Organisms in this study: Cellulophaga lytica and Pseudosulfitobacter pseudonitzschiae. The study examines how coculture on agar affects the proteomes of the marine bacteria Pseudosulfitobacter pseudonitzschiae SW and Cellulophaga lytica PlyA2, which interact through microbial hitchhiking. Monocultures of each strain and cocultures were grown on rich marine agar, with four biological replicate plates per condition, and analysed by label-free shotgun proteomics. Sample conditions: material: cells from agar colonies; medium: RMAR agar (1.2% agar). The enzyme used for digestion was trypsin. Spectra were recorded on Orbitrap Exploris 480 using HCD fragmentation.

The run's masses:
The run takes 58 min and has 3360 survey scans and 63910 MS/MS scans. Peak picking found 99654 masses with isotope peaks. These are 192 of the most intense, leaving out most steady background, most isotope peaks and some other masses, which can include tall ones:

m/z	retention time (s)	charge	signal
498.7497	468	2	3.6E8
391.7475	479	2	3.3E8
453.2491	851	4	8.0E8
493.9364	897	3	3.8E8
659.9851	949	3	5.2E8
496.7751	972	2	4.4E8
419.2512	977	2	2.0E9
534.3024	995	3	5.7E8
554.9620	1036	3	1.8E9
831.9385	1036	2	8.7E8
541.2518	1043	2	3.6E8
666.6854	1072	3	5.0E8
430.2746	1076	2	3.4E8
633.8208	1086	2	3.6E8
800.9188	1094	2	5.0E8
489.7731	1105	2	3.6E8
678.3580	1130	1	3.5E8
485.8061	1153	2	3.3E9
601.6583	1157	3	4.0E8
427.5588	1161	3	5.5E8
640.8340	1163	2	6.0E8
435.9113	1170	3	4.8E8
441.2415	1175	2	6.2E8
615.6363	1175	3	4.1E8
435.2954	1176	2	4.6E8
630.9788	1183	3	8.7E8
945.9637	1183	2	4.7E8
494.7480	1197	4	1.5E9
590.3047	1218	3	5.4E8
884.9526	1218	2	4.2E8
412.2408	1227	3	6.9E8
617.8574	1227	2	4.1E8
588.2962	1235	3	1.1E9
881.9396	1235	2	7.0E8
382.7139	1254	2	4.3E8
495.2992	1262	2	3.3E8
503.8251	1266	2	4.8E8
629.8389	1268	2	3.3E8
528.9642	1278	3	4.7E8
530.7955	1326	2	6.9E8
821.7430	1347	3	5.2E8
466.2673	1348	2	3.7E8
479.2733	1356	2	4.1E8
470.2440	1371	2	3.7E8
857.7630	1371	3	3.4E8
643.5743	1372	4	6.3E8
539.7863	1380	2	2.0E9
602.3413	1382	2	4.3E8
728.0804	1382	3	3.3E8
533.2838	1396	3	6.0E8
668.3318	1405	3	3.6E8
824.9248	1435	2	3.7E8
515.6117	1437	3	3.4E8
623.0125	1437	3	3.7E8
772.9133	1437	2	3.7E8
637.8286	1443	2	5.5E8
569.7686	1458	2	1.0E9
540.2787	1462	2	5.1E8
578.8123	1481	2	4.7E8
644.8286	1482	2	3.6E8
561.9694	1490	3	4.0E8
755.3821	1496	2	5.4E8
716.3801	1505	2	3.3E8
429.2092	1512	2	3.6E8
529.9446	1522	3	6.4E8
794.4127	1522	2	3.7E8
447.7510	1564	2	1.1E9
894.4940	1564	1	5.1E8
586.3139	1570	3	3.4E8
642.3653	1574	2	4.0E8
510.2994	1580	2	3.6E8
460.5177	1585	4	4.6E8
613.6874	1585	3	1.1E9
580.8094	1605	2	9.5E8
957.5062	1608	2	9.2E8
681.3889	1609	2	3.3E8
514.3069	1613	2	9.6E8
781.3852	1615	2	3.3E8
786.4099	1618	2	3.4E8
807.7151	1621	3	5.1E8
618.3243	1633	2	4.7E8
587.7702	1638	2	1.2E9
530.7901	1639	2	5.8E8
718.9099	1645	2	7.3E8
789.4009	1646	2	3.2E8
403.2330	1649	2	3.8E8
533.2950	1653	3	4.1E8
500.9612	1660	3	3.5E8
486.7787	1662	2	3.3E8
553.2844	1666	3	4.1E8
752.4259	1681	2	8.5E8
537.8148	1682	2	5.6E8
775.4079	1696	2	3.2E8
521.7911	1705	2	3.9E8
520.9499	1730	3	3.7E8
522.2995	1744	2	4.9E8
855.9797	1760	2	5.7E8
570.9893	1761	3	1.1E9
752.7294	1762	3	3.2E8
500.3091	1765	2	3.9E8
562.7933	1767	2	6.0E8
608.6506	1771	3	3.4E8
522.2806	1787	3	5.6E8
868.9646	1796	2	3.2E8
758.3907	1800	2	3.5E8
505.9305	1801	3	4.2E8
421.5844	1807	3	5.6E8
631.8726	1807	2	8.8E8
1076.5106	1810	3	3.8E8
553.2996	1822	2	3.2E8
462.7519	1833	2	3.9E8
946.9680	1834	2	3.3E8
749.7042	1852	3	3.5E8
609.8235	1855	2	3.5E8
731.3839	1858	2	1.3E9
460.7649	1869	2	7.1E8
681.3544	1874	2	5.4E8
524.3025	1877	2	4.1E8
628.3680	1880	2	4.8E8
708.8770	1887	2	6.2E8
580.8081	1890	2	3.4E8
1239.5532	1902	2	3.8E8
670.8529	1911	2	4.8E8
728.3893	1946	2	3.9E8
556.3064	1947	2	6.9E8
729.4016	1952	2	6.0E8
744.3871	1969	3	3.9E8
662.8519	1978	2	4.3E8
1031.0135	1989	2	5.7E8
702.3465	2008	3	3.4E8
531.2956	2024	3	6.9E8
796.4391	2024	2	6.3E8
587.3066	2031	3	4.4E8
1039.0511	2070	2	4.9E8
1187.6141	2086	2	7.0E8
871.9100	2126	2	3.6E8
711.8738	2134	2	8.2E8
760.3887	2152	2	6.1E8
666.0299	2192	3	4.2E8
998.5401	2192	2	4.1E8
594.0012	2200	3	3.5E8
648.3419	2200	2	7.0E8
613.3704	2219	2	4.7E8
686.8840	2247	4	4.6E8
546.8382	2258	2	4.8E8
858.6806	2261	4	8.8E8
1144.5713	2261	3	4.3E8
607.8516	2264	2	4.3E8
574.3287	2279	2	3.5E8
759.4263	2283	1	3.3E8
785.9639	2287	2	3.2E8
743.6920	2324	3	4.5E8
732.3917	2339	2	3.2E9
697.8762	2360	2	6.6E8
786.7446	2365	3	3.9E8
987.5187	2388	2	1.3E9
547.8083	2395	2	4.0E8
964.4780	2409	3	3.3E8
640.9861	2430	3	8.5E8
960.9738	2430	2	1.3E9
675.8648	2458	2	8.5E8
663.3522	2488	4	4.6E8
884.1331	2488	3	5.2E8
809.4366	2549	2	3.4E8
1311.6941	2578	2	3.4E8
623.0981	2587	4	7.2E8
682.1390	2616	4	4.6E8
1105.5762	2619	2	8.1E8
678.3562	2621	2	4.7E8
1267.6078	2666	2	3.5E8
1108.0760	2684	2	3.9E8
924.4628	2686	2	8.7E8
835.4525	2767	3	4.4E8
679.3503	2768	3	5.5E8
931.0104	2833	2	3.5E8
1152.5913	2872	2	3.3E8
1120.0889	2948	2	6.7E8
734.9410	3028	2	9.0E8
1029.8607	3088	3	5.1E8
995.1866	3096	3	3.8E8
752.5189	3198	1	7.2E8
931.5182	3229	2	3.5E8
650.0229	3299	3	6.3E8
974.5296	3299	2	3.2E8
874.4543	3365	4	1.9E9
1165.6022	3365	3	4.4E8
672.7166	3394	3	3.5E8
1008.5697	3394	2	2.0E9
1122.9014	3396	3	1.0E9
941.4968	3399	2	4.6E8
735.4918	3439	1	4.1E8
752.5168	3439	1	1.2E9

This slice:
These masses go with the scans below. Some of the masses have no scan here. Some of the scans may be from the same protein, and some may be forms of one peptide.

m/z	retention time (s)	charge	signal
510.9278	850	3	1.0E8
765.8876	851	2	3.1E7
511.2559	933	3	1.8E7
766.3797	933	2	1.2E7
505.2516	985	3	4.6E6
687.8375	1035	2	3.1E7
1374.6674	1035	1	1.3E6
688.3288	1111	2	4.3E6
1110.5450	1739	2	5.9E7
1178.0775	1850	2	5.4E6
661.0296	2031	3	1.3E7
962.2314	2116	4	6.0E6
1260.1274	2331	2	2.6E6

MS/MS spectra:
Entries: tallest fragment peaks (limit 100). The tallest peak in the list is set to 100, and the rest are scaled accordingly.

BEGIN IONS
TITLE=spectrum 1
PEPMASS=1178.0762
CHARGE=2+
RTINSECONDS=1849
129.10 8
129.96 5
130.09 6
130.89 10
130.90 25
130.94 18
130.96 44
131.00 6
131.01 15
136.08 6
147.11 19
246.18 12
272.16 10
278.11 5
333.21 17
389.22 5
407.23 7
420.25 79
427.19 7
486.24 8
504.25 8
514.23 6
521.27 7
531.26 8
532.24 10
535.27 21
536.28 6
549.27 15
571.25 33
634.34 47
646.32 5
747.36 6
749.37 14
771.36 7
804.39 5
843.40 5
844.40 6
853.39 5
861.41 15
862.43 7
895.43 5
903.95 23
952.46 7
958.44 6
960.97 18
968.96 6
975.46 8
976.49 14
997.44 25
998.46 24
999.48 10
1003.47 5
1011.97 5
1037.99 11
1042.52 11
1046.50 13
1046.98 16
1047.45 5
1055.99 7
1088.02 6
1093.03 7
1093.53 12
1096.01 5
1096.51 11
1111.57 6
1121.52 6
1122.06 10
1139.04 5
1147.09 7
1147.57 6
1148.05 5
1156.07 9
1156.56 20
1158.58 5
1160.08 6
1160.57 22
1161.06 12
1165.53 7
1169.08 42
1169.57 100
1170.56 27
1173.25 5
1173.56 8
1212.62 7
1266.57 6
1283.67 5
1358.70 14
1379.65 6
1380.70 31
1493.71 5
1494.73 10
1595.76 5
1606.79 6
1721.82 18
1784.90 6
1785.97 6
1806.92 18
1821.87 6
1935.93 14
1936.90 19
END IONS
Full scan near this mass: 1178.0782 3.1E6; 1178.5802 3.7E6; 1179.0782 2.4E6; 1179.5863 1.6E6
Top hit: unknown

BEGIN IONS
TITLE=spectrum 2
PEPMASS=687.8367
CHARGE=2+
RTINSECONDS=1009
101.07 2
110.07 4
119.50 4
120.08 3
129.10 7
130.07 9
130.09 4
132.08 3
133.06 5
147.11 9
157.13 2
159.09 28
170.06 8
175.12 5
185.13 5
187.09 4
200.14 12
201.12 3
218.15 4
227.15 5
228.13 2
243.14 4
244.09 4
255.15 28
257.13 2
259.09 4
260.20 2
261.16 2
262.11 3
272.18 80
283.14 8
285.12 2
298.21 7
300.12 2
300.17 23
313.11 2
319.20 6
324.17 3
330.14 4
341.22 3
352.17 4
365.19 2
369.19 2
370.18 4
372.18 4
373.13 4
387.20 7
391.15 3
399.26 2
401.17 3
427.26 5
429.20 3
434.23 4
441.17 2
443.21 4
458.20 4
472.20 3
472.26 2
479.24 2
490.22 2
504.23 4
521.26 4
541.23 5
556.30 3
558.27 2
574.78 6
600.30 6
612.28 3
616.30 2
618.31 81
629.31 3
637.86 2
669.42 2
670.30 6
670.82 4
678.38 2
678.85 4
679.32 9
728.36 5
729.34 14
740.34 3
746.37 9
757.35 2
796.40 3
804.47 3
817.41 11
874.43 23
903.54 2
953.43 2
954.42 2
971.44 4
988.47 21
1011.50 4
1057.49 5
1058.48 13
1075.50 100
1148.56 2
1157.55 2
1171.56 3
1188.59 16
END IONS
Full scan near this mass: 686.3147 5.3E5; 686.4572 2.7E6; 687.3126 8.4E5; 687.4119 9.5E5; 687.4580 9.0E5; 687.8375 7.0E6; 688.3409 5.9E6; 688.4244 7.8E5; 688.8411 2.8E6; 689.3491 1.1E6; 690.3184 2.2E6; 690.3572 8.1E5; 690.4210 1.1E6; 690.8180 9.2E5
Top hit: WLSNGAQPSDTAK, probability 99%
Peak identities: 1075.50 = y11, 618.31 = y6, 272.18 = a2, 159.09 = imm. W, 874.43 = y9, 300.17 = b2, 988.47 = y10, 1188.59 = y12, 729.34 = y7-NH3, 1058.48 = y11-NH3, 817.41 = y8, 746.37 = y7, 679.32 = prec-NH3++, 147.11 = y1, 129.10 = y1-H2O, 387.20 = b3, 319.20 = y3, 600.30 = y6-H2O, 728.36 = y7-H2O, 1057.49 = y11-H2O, 504.23 = y5-NH3, 971.44 = y10-NH3, 218.15 = y2, 521.26 = y5, 434.23 = y4, 130.09 = y1-NH3, 740.34 = b7-NH3, 612.28 = b6-NH3, 1171.56 = y12-NH3, 401.17 = int PSDT, 201.12 = y2-NH3, 429.20 = y9-NH3++, 369.19 = b3-H2O, 101.07 = imm. Q, 558.27 = b5, 257.13 = int GAQ
Likely co-fragmented peptide: NLHNTPYQFNK (2+, m/z 688.35): 228.13 = b2, 261.16 = y2, 365.19 = b3, 479.24 = b4, 796.40 = y6, 1011.50 = y8

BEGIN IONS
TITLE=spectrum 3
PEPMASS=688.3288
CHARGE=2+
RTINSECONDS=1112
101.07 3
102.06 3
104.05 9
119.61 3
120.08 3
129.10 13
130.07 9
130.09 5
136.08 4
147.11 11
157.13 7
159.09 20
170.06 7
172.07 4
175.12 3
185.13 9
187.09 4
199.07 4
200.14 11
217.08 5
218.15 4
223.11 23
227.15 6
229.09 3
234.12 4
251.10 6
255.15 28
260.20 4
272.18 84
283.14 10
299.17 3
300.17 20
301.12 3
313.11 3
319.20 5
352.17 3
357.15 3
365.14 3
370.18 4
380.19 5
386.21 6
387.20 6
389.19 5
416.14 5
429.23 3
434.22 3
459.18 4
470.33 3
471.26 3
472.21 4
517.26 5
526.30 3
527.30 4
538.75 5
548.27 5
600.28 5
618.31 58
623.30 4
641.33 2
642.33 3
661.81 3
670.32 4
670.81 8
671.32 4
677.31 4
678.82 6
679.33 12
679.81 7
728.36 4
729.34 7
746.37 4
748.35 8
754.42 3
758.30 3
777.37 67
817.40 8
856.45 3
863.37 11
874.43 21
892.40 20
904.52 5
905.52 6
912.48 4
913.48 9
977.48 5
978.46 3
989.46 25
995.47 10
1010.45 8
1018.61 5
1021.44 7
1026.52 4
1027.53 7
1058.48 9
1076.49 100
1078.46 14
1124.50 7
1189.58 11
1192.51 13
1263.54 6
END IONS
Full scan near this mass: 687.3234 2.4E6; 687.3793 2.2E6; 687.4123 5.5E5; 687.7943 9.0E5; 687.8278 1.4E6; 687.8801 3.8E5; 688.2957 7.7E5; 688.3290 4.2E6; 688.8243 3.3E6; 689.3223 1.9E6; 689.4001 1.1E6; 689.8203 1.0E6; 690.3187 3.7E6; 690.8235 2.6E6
Against scan 2, this peptide measures about 0.98 Da heavier. The peaks in common include scan 2's y1, y2, y3, y4, y6, y7, y8 and y9. Moved by the same mass: scan 2's y10 to 989.46, y11 to 1076.49, y12 to 1189.58.
Top hit: WLSN(+0.98)GAQPSDTAK, probability 99%
Peak identities: 1076.49 = y11, 272.18 = a2, 618.31 = y6, 989.46 = y10, 874.43 = y9, 159.09 = imm. W, 300.17 = b2, 129.10 = y1-H2O, 1189.58 = y12, 147.11 = y1, 1058.48 = y11-H2O, 817.40 = y8, 729.34 = y7-NH3, 679.81 = prec-NH3++, 387.20 = b3, 319.20 = y3, 217.08 = int DT, 538.75 = y11++, 130.09 = y1-NH3, 746.37 = y7, 472.21 = int PSDTA, 218.15 = y2, 199.07 = int DT-H2O, 728.36 = y7-H2O, 434.22 = y4, 101.07 = imm. Q

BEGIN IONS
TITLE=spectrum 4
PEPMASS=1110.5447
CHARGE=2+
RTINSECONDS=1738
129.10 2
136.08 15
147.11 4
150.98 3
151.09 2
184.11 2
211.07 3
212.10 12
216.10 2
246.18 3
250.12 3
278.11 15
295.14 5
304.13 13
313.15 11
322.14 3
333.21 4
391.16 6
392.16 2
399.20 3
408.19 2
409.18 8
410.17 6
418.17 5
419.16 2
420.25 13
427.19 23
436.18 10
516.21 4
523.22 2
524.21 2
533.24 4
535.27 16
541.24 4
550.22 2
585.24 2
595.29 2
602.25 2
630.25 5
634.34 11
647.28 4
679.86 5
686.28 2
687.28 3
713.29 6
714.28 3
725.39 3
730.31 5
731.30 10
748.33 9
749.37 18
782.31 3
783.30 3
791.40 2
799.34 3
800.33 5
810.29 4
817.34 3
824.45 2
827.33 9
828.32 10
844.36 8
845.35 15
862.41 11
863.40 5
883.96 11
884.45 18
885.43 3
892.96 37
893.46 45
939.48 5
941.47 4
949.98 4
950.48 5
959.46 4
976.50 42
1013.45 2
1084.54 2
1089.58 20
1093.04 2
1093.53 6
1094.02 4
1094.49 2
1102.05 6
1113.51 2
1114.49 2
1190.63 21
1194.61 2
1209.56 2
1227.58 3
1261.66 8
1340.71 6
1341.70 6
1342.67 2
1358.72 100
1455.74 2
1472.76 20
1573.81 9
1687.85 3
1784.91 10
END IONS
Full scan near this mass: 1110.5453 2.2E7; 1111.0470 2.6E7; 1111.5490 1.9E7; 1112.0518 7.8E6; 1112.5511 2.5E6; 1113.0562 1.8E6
Top hit: GTYNPNTNPATINLDVDSSVK, probability 99%
Peak identities: 1358.72 = y13, 893.46 = y17++ M+1, 976.50 = y9, 892.96 = y17++, 427.19 = int NPNT, 1190.63 = y11, 1472.76 = y14, 1089.58 = y10, 884.45 = y17-NH3++, 749.37 = y7, 535.27 = y5, 845.35 = b8-NH3, 278.11 = int YN, 136.08 = imm. Y, 420.25 = y4, 304.13 = b3-H2O, 212.10 = int NP, 634.34 = y6, 313.15 = int PNT, 883.96 = y17-H2O++, 1784.91 = y17, 436.18 = b4, 731.30 = b7-NH3, 1573.81 = y15, 748.33 = b7, 1261.66 = y12, 844.36 = b8-H2O, 1341.70 = y13-NH3, 1340.71 = y13-H2O, 730.31 = b7-H2O, 950.48 = y18++ M+1, 679.86 = y13++, 630.25 = b6-NH3, 418.17 = b4-H2O, 295.14 = int PNT-H2O, 333.21 = y3, 533.24 = b5, 147.11 = y1, 941.47 = y18-NH3++, 516.21 = b5-NH3, 949.98 = y18++, 959.46 = y9-NH3, 647.28 = b6, 246.18 = y2, 1227.58 = b12-NH3, 250.12 = int YN-CO, 322.14 = b3, 1687.85 = y16, 216.10 = int NT, 129.10 = y1-H2O, 595.29 = int PNTNPA, 419.16 = b4-NH3, 184.11 = int NP-CO, 408.19 = a4, 1455.74 = y14-NH3, 1114.49 = b11-NH3

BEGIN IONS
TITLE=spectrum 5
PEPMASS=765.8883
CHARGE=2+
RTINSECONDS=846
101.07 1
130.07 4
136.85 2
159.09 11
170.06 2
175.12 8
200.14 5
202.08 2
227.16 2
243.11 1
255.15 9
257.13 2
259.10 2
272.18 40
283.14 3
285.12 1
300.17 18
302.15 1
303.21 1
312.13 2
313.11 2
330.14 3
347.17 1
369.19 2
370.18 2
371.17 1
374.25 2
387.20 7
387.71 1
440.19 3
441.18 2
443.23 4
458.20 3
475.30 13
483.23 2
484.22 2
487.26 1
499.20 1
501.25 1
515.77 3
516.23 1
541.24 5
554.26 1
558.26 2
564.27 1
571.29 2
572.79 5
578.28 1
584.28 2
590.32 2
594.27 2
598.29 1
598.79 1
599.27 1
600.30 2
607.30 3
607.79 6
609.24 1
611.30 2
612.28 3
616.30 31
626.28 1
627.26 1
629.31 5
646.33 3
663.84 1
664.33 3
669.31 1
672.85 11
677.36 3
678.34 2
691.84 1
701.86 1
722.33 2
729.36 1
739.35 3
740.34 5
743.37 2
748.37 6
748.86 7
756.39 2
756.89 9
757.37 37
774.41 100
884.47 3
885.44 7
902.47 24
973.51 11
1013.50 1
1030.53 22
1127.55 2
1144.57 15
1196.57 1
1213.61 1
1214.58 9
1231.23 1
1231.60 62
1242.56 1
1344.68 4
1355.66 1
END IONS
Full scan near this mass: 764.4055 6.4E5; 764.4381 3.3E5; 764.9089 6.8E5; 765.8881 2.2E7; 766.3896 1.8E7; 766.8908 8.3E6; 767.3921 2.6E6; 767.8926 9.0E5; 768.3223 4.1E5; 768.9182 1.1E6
Against scan 2, this peptide measures about 156.10 Da heavier. Shared peaks include that scan's b2, b3 and b5. Shifted by that mass: scan 2's y1 to 303.21 (y2 here), y2 to 374.25 (y3 here), y3 to 475.30 (y4 here), y4 to 590.32 (y5 here), y5 to 677.36 (y6 here).
Top hit: WLSNGAQPSDTAKR, probability 99%
Peak identities: 774.41 = y7, 1231.60 = y12, 272.18 = a2, 616.30 = y12++, 902.47 = y8, 1030.53 = y10, 300.17 = b2, 1144.57 = y11, 475.30 = y4, 672.85 = y13++, 159.09 = imm. W, 973.51 = y9, 756.89 = prec-H2O++, 1214.58 = y12-NH3, 175.12 = y1, 387.20 = b3, 885.44 = y8-NH3, 607.79 = y12-NH3++, 572.79 = y11++, 629.31 = b6, 541.24 = b5-NH3, 740.34 = b7-NH3, 1344.68 = y13, 443.23 = y8-NH3++, 330.14 = int SNGA, 664.33 = y13-NH3++, 612.28 = b6-NH3, 607.30 = y12-H2O++, 677.36 = y6, 515.77 = y10++, 739.35 = b7-H2O, 884.47 = y8-H2O, 374.25 = y3, 611.30 = b6-H2O, 590.32 = y5, 600.30 = int PSDTAK, 558.26 = b5, 369.19 = b3-H2O, 259.10 = int SNG, 484.22 = b4-NH3, 1127.55 = y11-NH3, 202.08 = int SN, 257.13 = int GAQ, 483.23 = b4-H2O, 501.25 = b4, 387.71 = y7++, 371.17 = int NGAQ, 243.11 = int NGA, 303.21 = y2, 101.07 = imm. Q, 663.84 = y13-H2O++, 1013.50 = y10-NH3, 564.27 = y11-NH3++, 487.26 = y9++

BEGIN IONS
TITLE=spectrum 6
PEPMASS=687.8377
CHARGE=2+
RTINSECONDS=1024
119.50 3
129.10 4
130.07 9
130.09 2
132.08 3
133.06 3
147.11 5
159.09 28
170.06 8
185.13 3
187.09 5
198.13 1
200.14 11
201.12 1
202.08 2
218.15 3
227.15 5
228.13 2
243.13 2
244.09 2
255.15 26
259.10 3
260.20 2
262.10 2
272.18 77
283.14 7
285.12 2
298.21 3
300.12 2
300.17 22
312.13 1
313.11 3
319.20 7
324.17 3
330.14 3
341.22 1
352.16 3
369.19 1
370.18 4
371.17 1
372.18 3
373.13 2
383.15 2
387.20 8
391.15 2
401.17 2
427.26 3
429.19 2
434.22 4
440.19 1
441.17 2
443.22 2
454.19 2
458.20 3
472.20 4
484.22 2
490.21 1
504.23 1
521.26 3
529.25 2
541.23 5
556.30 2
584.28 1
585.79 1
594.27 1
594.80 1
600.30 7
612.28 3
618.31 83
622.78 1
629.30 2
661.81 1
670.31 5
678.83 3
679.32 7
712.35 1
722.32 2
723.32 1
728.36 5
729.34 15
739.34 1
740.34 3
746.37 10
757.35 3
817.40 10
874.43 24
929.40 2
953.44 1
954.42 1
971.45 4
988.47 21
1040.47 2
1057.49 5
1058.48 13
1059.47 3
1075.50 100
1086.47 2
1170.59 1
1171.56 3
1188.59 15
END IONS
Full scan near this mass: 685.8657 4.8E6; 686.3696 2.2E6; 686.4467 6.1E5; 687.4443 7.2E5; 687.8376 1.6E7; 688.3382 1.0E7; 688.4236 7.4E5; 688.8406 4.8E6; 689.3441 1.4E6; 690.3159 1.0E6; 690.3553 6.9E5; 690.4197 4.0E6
Same precursor as scan 2 and at about the same time. The peaks in common include scan 2's y5, y6, y7, y8, y9, y10, y11 and y12.
Top hit: WLSNGAQPSDTAK, probability 99%
Peak identities: 1075.50 = y11, 618.31 = y6, 272.18 = a2, 159.09 = imm. W, 874.43 = y9, 300.17 = b2, 988.47 = y10, 1188.59 = y12, 729.34 = y7-NH3, 1058.48 = y11-NH3, 817.40 = y8, 746.37 = y7, 387.20 = b3, 600.30 = y6-H2O, 319.20 = y3, 679.32 = prec-NH3++, 1057.49 = y11-H2O, 728.36 = y7-H2O, 147.11 = y1, 434.22 = y4, 472.20 = int PSDTA, 129.10 = y1-H2O, 971.45 = y10-NH3, 521.26 = y5, 1171.56 = y12-NH3, 259.10 = int SNG, 612.28 = b6-NH3, 218.15 = y2, 330.14 = int SNGA, 740.34 = b7-NH3, 678.83 = prec-H2O++, 484.22 = b4-NH3, 202.08 = int SN, 629.30 = b6, 401.17 = int PSDT, 130.09 = y1-NH3, 300.12 = int PSD, 529.25 = y11-H2O++, 369.19 = b3-H2O, 371.17 = int NGAQ, 504.23 = y5-NH3, 594.80 = y12++, 585.79 = y12-H2O++, 201.12 = y2-NH3

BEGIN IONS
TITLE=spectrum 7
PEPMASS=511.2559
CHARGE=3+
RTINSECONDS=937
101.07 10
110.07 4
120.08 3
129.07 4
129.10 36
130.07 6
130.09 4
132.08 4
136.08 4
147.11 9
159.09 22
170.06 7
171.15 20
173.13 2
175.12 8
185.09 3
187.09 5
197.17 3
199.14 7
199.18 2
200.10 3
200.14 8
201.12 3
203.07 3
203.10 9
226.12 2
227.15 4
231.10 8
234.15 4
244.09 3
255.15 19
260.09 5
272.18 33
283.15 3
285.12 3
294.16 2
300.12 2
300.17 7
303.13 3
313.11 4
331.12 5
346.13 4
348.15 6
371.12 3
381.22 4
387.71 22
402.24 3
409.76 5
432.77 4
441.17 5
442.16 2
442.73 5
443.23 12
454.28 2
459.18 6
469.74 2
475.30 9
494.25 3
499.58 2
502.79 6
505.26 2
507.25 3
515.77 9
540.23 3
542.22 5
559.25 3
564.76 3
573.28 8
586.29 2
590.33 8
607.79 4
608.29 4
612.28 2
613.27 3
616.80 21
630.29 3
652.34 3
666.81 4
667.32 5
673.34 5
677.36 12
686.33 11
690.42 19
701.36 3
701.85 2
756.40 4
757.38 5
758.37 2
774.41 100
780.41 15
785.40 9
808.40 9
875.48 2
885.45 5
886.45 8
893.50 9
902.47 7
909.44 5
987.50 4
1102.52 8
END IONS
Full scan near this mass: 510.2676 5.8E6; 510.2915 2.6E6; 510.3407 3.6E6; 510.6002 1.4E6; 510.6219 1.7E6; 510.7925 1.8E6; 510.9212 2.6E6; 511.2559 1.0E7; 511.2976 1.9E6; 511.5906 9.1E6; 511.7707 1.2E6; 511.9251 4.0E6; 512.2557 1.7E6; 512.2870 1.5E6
Against scan 5, the neutral mass is about 0.98 Da heavier. Recurring here: that scan's y1, y4, y5, y6, y7, y7++, y8 and y10++. Moved by the same mass, divided by the ion's charge: that scan's b5 to 559.25, b6 to 630.29, y11++ to 573.28, y12++ to 616.80, y13++ to 673.34.
Top hit: WLSN(+0.98)GAQPSDTAKR, probability 98%
Peak identities: 774.41 = y7, 272.18 = a2, 159.09 = imm. W, 387.71 = y7++, 616.80 = y12++, 677.36 = y6, 443.23 = y8-NH3++, 101.07 = imm. Q, 475.30 = y4, 515.77 = y10++, 175.12 = y1, 590.33 = y5, 573.28 = y11++, 902.47 = y8, 300.17 = b2, 673.34 = y13++, 757.38 = y7-NH3, 442.73 = y8-H2O++, 331.12 = int SN(+0.98)GA, 260.09 = int SN(+0.98)G, 542.22 = b5-NH3, 608.29 = y12-NH3++, 756.40 = y7-H2O, 129.07 = int GA, 607.79 = y12-H2O++, 630.29 = b6, 244.09 = int N(+0.98)GA, 201.12 = int LS, 185.09 = int PS, 203.07 = int SN(+0.98), 507.25 = y10-NH3++, 559.25 = b5, 613.27 = b6-NH3, 200.10 = int AQ, 612.28 = b6-H2O, 226.12 = int QP, 300.12 = int PSD, 173.13 = int LS-CO

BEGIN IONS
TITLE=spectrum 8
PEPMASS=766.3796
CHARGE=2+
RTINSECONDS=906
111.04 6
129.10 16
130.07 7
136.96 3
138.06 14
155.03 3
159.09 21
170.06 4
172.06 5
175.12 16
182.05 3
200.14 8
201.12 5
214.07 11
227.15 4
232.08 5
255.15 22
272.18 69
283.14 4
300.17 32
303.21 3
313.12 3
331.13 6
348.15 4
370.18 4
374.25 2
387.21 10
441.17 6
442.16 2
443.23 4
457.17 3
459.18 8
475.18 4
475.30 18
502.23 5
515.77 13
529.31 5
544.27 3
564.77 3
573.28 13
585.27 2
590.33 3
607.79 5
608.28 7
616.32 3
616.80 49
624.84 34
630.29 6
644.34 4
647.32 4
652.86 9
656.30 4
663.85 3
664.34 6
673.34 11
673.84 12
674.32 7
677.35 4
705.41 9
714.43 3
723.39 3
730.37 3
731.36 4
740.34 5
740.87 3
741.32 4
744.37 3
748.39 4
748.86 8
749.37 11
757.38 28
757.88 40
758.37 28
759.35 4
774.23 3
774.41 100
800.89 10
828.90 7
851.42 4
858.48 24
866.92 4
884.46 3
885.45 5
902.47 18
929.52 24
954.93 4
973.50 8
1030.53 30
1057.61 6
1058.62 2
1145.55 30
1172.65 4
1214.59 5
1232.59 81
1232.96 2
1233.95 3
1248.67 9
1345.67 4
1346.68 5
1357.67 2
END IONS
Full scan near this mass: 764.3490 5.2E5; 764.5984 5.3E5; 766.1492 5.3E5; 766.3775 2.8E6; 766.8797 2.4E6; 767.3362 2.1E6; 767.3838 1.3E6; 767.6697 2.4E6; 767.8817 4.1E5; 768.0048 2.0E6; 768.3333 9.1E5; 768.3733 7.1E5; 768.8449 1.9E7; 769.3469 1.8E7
Same neutral mass as scan 7, at another charge. The peaks in common include scan 7's y5, y6, y7, y8, y10++, y11++, y12++ and y13++.
Top hit: WLSN(+0.98)GAQPSDTAKR, probability 99%
Peak identities: 774.41 = y7, 1232.59 = y12, 272.18 = a2, 616.80 = y12++, 300.17 = b2, 1030.53 = y10, 1145.55 = y11, 159.09 = imm. W, 902.47 = y8, 475.30 = y4, 175.12 = y1, 573.28 = y11++, 515.77 = y10++, 673.84 = y13++ M+1, 673.34 = y13++, 387.21 = b3, 973.50 = y9, 608.28 = y12-NH3++, 664.34 = y13-H2O++, 630.29 = b6, 331.13 = int SN(+0.98)GA, 1214.59 = y12-H2O, 607.79 = y12-H2O++, 885.45 = y8-NH3, 502.23 = b4, 740.34 = b7-H2O, 1346.68 = y13 M+1, 201.12 = int LS, 1345.67 = y13, 741.32 = b7-NH3, 677.35 = y6, 443.23 = y8-NH3++, 590.33 = y5, 303.21 = y2, 884.46 = y8-H2O, 564.77 = y11-NH3++, 374.25 = y3

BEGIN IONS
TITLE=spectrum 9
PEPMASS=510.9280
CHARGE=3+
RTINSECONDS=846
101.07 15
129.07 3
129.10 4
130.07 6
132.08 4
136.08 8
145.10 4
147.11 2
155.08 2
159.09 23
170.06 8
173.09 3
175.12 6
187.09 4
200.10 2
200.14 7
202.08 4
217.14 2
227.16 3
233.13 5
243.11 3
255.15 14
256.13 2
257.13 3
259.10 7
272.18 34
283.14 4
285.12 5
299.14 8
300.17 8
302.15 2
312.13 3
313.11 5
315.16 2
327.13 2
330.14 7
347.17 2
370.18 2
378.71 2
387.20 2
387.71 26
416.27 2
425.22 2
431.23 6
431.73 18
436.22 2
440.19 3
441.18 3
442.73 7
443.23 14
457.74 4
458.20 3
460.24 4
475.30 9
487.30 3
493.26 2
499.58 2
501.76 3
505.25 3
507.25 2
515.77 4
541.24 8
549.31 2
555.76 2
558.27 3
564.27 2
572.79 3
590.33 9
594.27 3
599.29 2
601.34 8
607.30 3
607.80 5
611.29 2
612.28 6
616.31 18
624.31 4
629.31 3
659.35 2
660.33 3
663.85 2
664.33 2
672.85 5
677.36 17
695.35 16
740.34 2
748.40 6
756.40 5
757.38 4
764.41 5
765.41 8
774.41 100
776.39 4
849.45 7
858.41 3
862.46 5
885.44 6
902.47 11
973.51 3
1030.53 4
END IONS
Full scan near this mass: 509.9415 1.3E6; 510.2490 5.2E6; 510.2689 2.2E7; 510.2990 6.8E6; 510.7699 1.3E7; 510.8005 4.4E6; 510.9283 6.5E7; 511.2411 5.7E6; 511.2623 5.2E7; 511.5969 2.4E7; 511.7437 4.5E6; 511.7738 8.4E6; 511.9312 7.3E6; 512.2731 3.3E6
The same neutral mass as scan 5, in a different charge state and at about the same time. The peaks in common include that scan's y7++, y8, y9, y10, y10++, y11++, y12++ and y13++.
Top hit: WLSNGAQPSDTAKR, probability 99%
Peak identities: 774.41 = y7, 272.18 = a2, 387.71 = y7++, 159.09 = imm. W, 616.31 = y12++, 677.36 = y6, 101.07 = imm. Q, 443.23 = y8-NH3++, 902.47 = y8, 475.30 = y4, 590.33 = y5, 541.24 = b5-NH3, 300.17 = b2, 259.10 = int SNG, 442.73 = y8-H2O++, 330.14 = int SNGA, 175.12 = y1, 885.44 = y8-NH3, 612.28 = b6-NH3, 607.80 = y12-NH3++, 672.85 = y13++, 756.40 = y7-H2O, 202.08 = int SN, 515.77 = y10++, 757.38 = y7-NH3, 1030.53 = y10, 129.07 = int GA, 257.13 = int GAQ, 558.27 = b5, 629.31 = b6, 973.51 = y9, 607.30 = y12-H2O++, 505.25 = prec-NH3+++, 243.11 = int NGA, 660.33 = y6-NH3, 572.79 = y11++, 740.34 = b7-NH3, 507.25 = y10-NH3++, 387.20 = b3, 564.27 = y11-NH3++, 200.10 = int AQ, 611.29 = b6-H2O, 659.35 = y6-H2O, 378.71 = y7-H2O++, 663.85 = y13-H2O++, 664.33 = y13-NH3++
Likely co-fragmented peptide: ATTAQISMAK (2+, m/z 511.27): 147.11 = y1, 173.09 = b2, 436.22 = y4, 549.31 = y5, 748.40 = y7, 849.45 = y8

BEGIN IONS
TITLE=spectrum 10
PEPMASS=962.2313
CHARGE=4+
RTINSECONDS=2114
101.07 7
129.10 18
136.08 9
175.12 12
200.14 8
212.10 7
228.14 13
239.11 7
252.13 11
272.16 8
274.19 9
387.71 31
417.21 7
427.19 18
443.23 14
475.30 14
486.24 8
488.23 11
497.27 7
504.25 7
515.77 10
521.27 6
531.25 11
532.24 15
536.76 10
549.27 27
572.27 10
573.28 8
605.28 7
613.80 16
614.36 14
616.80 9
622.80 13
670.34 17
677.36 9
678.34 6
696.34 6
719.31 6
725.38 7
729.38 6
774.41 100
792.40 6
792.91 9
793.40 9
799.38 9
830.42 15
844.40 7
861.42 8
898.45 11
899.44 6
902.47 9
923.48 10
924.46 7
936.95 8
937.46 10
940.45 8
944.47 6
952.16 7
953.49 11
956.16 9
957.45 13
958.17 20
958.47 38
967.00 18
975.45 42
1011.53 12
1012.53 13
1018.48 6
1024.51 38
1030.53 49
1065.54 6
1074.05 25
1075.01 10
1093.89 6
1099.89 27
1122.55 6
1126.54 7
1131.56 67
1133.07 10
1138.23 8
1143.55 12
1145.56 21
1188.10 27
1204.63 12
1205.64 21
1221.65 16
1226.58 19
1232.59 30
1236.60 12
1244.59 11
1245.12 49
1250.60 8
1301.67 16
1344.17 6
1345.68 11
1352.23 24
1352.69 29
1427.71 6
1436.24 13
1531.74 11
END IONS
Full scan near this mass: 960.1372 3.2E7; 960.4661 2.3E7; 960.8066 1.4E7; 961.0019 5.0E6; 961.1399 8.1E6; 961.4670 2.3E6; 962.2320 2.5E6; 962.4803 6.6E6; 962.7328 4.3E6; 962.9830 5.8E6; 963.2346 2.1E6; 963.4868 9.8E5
Relative to scan 7, the neutral mass is about 2314.15 Da heavier. The peaks in common include scan 7's y4, y6, y7, y7++, y8, y10++, y11++ and y12++.
Top hit: LGTYNPNTNPATINLDVDSSVKWLSN(+0.98)GAQPSDTAKR, probability 99%
Peak identities: 774.41 = y7, 1131.56 = y21++, 1030.53 = y10, 1245.12 = y23++, 975.45 = b9, 1024.51 = y19++, 958.47 = y18-NH3++, 387.71 = y7++, 1232.59 = y12, 549.27 = b5, 1099.89 = y31+++, 1188.10 = y22++, 1074.05 = y20++, 1145.56 = y11, 1226.58 = b12-H2O, 427.19 = int NPNT, 967.00 = y18++, 1301.67 = y24++, 532.24 = b5-NH3, 830.42 = y15++, 475.30 = y4, 443.23 = y8-NH3++, 1436.24 = y27++, 1012.53 = y10-H2O, 228.14 = int IN, 957.45 = b9-H2O, 175.12 = y1, 1236.60 = y23-NH3++, 1143.55 = b11, 1244.59 = b12, 1531.74 = y14, 531.25 = b5-H2O, 1345.68 = y13, 923.48 = y17++, 515.77 = y10++, 902.47 = y8, 616.80 = y12++, 136.08 = imm. Y, 677.36 = y6, 272.16 = b3, 200.14 = int AK, 861.42 = b8, 573.28 = y11++, 497.27 = int PATIN, 844.40 = b8-NH3, 417.21 = b4-H2O, 101.07 = imm. Q, 212.10 = int NP, 1122.55 = y21-H2O++, 521.27 = a5, 1427.71 = y27-NH3++, 1065.54 = y20-NH3++, 792.40 = y22+++

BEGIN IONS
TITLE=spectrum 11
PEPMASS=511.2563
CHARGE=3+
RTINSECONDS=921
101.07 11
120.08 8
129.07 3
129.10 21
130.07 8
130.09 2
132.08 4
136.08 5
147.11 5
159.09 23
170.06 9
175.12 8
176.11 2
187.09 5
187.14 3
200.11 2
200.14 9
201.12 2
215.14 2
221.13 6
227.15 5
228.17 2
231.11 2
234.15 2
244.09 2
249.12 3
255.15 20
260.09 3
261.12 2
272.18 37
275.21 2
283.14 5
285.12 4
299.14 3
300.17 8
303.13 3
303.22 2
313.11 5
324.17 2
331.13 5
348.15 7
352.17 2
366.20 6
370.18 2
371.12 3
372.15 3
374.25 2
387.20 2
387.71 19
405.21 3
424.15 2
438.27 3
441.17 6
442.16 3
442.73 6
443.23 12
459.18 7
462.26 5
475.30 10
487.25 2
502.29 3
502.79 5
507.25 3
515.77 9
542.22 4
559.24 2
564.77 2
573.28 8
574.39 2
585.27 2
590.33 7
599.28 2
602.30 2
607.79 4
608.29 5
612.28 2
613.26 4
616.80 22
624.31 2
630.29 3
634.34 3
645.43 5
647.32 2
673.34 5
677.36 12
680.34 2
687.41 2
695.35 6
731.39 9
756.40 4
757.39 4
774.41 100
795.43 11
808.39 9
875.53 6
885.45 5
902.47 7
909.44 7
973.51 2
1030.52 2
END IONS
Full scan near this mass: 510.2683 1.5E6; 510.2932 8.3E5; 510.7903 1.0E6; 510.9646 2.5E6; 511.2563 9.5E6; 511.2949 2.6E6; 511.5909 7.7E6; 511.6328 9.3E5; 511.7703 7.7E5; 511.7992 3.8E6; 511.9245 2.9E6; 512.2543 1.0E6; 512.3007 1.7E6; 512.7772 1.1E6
The same precursor as scan 7 and at about the same time. Recurring here: scan 7's y6, y7, y7++, y8, y10++, y11++, y12++ and y13++.
Top hit: WLSN(+0.98)GAQPSDTAKR, probability 99%
Peak identities: 774.41 = y7, 272.18 = a2, 159.09 = imm. W, 616.80 = y12++, 387.71 = y7++, 677.36 = y6, 443.23 = y8-NH3++, 101.07 = imm. Q, 475.30 = y4, 515.77 = y10++, 573.28 = y11++, 175.12 = y1, 300.17 = b2, 590.33 = y5, 902.47 = y8, 442.73 = y8-H2O++, 885.45 = y8-NH3, 673.34 = y13++, 608.29 = y12-NH3++, 331.13 = int SN(+0.98)GA, 757.39 = y7-NH3, 542.22 = b5-NH3, 613.26 = b6-NH3, 756.40 = y7-H2O, 607.79 = y12-H2O++, 129.07 = int GA, 507.25 = y10-NH3++, 630.29 = b6, 260.09 = int SN(+0.98)G, 372.15 = int N(+0.98)GAQ, 201.12 = int LS, 200.11 = int AQ, 564.77 = y11-NH3++, 973.51 = y9, 374.25 = y3, 244.09 = int N(+0.98)GA, 612.28 = b6-H2O, 487.25 = y9++, 387.20 = b3, 1030.52 = y10, 303.22 = y2

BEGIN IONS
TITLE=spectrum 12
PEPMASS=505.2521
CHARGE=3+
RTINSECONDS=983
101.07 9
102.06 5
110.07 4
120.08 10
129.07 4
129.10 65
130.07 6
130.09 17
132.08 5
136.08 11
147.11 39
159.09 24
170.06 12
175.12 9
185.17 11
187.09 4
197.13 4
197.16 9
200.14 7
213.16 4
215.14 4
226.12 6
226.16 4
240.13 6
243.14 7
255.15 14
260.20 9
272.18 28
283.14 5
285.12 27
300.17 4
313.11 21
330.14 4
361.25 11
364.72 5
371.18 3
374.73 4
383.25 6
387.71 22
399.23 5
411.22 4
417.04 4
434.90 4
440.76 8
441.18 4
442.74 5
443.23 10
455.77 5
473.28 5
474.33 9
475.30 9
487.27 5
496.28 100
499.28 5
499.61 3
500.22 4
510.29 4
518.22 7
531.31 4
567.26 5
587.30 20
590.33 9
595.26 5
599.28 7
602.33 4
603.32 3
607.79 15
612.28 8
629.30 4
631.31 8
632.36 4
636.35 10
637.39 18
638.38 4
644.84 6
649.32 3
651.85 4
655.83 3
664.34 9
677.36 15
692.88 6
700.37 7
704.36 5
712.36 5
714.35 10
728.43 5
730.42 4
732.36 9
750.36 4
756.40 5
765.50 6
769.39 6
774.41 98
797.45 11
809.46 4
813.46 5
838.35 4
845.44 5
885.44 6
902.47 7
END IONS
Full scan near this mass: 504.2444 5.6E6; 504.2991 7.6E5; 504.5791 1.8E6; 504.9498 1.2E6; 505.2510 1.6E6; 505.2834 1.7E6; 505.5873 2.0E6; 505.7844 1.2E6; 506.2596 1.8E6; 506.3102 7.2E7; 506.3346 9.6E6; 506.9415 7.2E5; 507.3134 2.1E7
Compared with scan 5, this peptide measures about 17.03 Da lighter. The peaks in common include scan 5's b2, y1, y4, y5, y6, y7, y7++ and y8. Moved by the same mass, divided by the ion's charge: scan 5's b6 to 612.28, y12++ to 607.79, y13++ to 664.34.
Top hit: WLSN(-17.03)GAQPSDTAKR, probability 60% / WLSNGAQ(-17.03)PSDTAKR, probability 15% / something else, probability 25%
Same sequence; the site is what is uncertain.
Peak identities, taking the likeliest candidate: 774.41 = y7, 272.18 = a2, 159.09 = imm. W, 387.71 = y7++, 313.11 = int SN(-17.03)GA, 607.79 = y12++, 677.36 = y6, 443.23 = y8-NH3++, 175.12 = y1, 590.33 = y5, 101.07 = imm. Q, 475.30 = y4, 664.34 = y13++, 612.28 = b6, 599.28 = y12-NH3++, 902.47 = y8, 885.44 = y8-NH3, 442.74 = y8-H2O++, 756.40 = y7-H2O, 300.17 = b2, 655.83 = y13-NH3++

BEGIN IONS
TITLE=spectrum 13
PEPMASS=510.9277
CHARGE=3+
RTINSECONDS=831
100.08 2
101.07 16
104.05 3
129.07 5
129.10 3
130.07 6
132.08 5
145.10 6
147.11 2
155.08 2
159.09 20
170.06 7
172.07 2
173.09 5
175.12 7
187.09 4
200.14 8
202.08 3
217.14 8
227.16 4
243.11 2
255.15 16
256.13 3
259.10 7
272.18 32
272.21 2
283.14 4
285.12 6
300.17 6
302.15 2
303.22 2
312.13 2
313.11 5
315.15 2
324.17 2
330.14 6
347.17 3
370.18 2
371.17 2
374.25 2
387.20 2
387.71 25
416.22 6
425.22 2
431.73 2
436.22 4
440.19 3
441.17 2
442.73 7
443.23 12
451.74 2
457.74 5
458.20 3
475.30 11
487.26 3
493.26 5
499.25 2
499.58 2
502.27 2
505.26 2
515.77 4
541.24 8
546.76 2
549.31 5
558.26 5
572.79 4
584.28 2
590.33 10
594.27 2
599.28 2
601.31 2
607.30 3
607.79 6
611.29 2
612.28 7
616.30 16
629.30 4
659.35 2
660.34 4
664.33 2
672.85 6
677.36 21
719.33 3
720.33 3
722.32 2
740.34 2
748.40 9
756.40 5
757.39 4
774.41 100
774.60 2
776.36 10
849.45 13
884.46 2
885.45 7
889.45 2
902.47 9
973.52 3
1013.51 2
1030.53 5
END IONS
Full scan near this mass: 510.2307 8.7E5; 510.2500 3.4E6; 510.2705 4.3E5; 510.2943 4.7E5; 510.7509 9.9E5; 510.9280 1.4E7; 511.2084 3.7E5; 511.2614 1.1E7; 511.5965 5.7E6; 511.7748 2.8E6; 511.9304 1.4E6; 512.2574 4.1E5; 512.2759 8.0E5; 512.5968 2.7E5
Same neutral mass as scan 5, in a different charge state and at about the same time. Shared peaks include that scan's y8, y9, y9++, y10, y10++, y11++, y12++ and y13++.
Top hit: WLSNGAQPSDTAKR, probability 99%
Peak identities: 774.41 = y7, 272.18 = a2, 387.71 = y7++, 677.36 = y6, 159.09 = imm. W, 616.30 = y12++, 101.07 = imm. Q, 443.23 = y8-NH3++, 475.30 = y4, 590.33 = y5, 902.47 = y8, 541.24 = b5-NH3, 259.10 = int SNG, 442.73 = y8-H2O++, 612.28 = b6-NH3, 885.45 = y8-NH3, 175.12 = y1, 300.17 = b2, 672.85 = y13++, 330.14 = int SNGA, 607.79 = y12-NH3++, 1030.53 = y10, 558.26 = b5, 129.07 = int GA, 756.40 = y7-H2O, 629.30 = b6, 757.39 = y7-NH3, 515.77 = y10++, 660.34 = y6-NH3, 572.79 = y11++, 202.08 = int SN, 973.52 = y9, 607.30 = y12-H2O++, 487.26 = y9++, 505.26 = prec-NH3+++, 387.20 = b3, 659.35 = y6-H2O, 611.29 = b6-H2O, 740.34 = b7-NH3, 303.22 = y2, 451.74 = y8++, 374.25 = y3, 664.33 = y13-NH3++, 884.46 = y8-H2O, 371.17 = int NGAQ, 243.11 = int NGA, 1013.51 = y10-NH3, 172.07 = int NG
Likely co-fragmented peptide: ATTAQISMAK (2+, m/z 511.27): 147.11 = y1, 173.09 = b2, 436.22 = y4, 549.31 = y5, 748.40 = y7, 849.45 = y8

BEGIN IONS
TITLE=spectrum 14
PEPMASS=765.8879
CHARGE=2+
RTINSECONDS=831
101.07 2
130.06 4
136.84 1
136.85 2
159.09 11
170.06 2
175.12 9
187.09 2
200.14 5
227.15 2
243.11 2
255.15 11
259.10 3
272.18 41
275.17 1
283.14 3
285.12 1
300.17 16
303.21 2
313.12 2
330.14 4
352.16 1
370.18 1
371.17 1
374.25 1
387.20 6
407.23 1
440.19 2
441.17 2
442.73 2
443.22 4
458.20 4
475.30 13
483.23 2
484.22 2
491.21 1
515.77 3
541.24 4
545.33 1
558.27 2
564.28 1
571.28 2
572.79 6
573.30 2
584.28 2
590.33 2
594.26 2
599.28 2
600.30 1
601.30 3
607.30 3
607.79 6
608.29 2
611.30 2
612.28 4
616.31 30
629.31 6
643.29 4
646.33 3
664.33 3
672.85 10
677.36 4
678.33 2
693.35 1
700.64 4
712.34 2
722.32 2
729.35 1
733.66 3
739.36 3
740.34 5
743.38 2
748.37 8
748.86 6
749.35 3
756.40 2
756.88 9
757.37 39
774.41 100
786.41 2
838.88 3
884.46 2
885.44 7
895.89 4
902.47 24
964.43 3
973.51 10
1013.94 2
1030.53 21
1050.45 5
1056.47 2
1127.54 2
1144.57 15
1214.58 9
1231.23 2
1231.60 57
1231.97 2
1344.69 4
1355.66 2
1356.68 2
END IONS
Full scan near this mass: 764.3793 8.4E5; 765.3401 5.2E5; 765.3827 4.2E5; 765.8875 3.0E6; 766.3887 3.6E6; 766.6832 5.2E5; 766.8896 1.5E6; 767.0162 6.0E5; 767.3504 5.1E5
Same neutral mass as scan 13, in a different charge state and at about the same time. The peaks in common include that scan's y7, y8, y9, y10, y10++, y11++, y12++ and y13++.
Top hit: WLSNGAQPSDTAKR, probability 99%
Peak identities: 774.41 = y7, 1231.60 = y12, 272.18 = a2, 616.31 = y12++, 902.47 = y8, 1030.53 = y10, 300.17 = b2, 1144.57 = y11, 475.30 = y4, 159.09 = imm. W, 672.85 = y13++, 973.51 = y9, 175.12 = y1, 756.88 = prec-H2O++, 1214.58 = y12-NH3, 885.44 = y8-NH3, 607.79 = y12-NH3++, 387.20 = b3, 629.31 = b6, 572.79 = y11++, 740.34 = b7-NH3, 541.24 = b5-NH3, 677.36 = y6, 1344.69 = y13, 443.22 = y8-NH3++, 612.28 = b6-NH3, 330.14 = int SNGA, 664.33 = y13-NH3++, 607.30 = y12-H2O++, 259.10 = int SNG, 515.77 = y10++, 739.36 = b7-H2O, 884.46 = y8-H2O, 484.22 = b4-NH3, 558.27 = b5, 243.11 = int NGA, 756.40 = y7-H2O, 573.30 = y5-NH3, 442.73 = y8-H2O++, 590.33 = y5, 1127.54 = y11-NH3, 101.07 = imm. Q, 303.21 = y2, 1056.47 = b10, 374.25 = y3, 371.17 = int NGAQ, 600.30 = int PSDTAK, 564.28 = y11-NH3++

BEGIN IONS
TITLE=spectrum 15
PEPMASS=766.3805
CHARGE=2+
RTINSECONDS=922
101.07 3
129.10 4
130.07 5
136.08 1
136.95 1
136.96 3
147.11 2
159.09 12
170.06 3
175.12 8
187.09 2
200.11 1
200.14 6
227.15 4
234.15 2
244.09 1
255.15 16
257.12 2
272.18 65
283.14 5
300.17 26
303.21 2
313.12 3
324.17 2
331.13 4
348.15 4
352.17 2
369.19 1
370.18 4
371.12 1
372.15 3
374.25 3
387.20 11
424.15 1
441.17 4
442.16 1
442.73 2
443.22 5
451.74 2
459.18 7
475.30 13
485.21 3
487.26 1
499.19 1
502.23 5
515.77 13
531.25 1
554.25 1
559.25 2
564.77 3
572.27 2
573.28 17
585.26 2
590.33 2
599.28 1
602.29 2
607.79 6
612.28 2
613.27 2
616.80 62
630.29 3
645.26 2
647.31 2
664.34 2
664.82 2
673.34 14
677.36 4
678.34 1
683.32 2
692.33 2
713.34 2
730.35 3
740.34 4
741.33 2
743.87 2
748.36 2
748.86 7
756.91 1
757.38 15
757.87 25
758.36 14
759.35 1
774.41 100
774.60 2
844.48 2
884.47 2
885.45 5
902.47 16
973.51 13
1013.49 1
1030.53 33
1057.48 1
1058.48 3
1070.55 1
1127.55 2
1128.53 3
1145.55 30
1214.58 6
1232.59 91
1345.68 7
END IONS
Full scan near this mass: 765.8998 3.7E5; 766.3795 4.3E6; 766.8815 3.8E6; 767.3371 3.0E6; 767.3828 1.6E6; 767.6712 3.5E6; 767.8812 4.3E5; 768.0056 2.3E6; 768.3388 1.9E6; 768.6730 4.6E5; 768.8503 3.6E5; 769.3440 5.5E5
Same neutral mass as scan 7, at another charge and at about the same time. Recurring here: that scan's y5, y6, y7, y8, y10++, y11++, y12++ and y13++.
Top hit: WLSN(+0.98)GAQPSDTAKR, probability 99%
Peak identities: 774.41 = y7, 1232.59 = y12, 272.18 = a2, 616.80 = y12++, 1030.53 = y10, 1145.55 = y11, 300.17 = b2, 757.87 = prec-NH3++, 573.28 = y11++, 902.47 = y8, 757.38 = prec-H2O++, 673.34 = y13++, 515.77 = y10++, 973.51 = y9, 475.30 = y4, 159.09 = imm. W, 387.20 = b3, 175.12 = y1, 1345.68 = y13, 607.79 = y12-H2O++, 1214.58 = y12-H2O, 885.45 = y8-NH3, 502.23 = b4, 443.22 = y8-NH3++, 740.34 = b7-H2O, 677.36 = y6, 331.13 = int SN(+0.98)GA, 630.29 = b6, 564.77 = y11-NH3++, 101.07 = imm. Q, 372.15 = int N(+0.98)GAQ, 485.21 = b4-NH3, 1128.53 = y11-NH3, 374.25 = y3, 664.34 = y13-H2O++, 1127.55 = y11-H2O, 613.27 = b6-NH3, 664.82 = y13-NH3++, 442.73 = y8-H2O++, 303.21 = y2, 590.33 = y5, 451.74 = y8++, 612.28 = b6-H2O, 884.47 = y8-H2O, 559.25 = b5, 1013.49 = y10-NH3, 369.19 = b3-H2O, 200.11 = int AQ, 244.09 = int N(+0.98)GA, 487.26 = y9++

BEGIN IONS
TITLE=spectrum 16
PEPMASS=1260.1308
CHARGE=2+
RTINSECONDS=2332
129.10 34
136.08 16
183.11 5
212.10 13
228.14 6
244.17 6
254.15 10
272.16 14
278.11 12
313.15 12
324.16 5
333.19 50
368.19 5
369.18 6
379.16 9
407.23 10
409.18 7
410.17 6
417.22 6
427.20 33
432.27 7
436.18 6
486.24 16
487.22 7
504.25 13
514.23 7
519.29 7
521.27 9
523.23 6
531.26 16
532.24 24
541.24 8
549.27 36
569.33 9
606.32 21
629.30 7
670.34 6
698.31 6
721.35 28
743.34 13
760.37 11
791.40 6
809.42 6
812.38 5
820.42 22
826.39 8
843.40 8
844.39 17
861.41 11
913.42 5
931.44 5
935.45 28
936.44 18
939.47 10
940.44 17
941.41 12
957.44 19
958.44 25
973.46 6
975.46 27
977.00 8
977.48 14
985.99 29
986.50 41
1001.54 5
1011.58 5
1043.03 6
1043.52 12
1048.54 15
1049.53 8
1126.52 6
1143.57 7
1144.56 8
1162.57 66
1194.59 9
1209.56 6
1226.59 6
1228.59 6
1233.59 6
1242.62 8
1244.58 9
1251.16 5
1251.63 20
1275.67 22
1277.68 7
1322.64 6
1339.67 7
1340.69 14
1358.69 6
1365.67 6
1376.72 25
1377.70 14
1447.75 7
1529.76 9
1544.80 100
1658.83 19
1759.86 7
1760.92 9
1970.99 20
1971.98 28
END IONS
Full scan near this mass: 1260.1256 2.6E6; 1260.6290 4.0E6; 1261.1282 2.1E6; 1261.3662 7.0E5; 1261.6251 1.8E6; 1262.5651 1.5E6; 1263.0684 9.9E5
Relative to scan 10, this peptide measures about 1326.65 Da lighter. Shared peaks include scan 10's b3, b5, b8, b9, b11 and b12.
Top hit: LGTYNPNTNPATINLDVDSSVKW, probability 99%
Peak identities: 1544.80 = y14, 1162.57 = y10, 333.19 = y2, 986.50 = y18++ M+1, 549.27 = b5, 427.20 = int NPNT, 985.99 = y18++, 721.35 = y6, 935.45 = y8, 1971.98 = y18 M+1, 975.46 = b9, 1376.72 = y12, 958.44 = b9-NH3, 532.24 = b5-NH3, 820.42 = y7, 1275.67 = y11, 606.32 = y5, 1970.99 = y18, 1251.63 = prec-NH3++, 1658.83 = y15, 957.44 = b9-H2O, 844.39 = b8-NH3, 136.08 = imm. Y, 531.26 = b5-H2O, 1048.54 = y9, 272.16 = b3, 977.48 = y18-NH3++, 743.34 = b7-NH3, 212.10 = int NP, 313.15 = int PNT, 278.11 = int YN, 861.41 = b8, 760.37 = b7, 254.15 = b3-H2O, 1244.58 = b12, 1194.59 = y22-H2O++, 379.16 = int TYN, 521.27 = a5, 977.00 = y18-H2O++, 843.40 = b8-H2O, 1144.56 = y10-H2O, 1339.67 = b13-H2O, 1759.86 = y16, 432.27 = y3, 629.30 = b6-NH3, 519.29 = y4, 1143.57 = b11, 1447.75 = y13, 436.18 = int GTYN, 1226.59 = b12-H2O, 417.22 = b4-H2O, 228.14 = int IN, 1358.69 = y12-H2O, 1043.03 = y19++, 1126.52 = b11-NH3, 244.17 = a3

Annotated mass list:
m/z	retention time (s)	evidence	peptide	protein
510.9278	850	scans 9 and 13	WLSNGAQPSDTAKR	rpsP
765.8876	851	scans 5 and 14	WLSNGAQPSDTAKR	rpsP
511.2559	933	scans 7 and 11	WLSN(+0.98)GAQPSDTAKR	rpsP
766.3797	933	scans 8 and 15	WLSN(+0.98)GAQPSDTAKR	rpsP
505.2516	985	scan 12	WLSN(-17.03)GAQPSDTAKR (uncertain)	rpsP, if the peptide is right
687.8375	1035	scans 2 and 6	WLSNGAQPSDTAK	rpsP
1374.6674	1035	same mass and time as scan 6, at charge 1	WLSNGAQPSDTAK	rpsP
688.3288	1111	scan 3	WLSN(+0.98)GAQPSDTAK	rpsP
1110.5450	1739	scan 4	GTYNPNTNPATINLDVDSSVK	rpsP
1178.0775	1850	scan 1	unassigned	-
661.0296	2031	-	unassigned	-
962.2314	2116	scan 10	LGTYNPNTNPATINLDVDSSVKWLSN(+0.98)GAQPSDTAKR	rpsP
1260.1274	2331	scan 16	LGTYNPNTNPATINLDVDSSVKW	rpsP

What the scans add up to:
- Scans 2, 3, 4, 5, 6, 7, 8, 9, 10, 11, 13, 14, 15 and 16: 5 peptides of Small ribosomal subunit protein bS16 (rpsP, F0RAW8). These scans cover residues 37-72 of its 172 residues. Scan 12 may belong here too.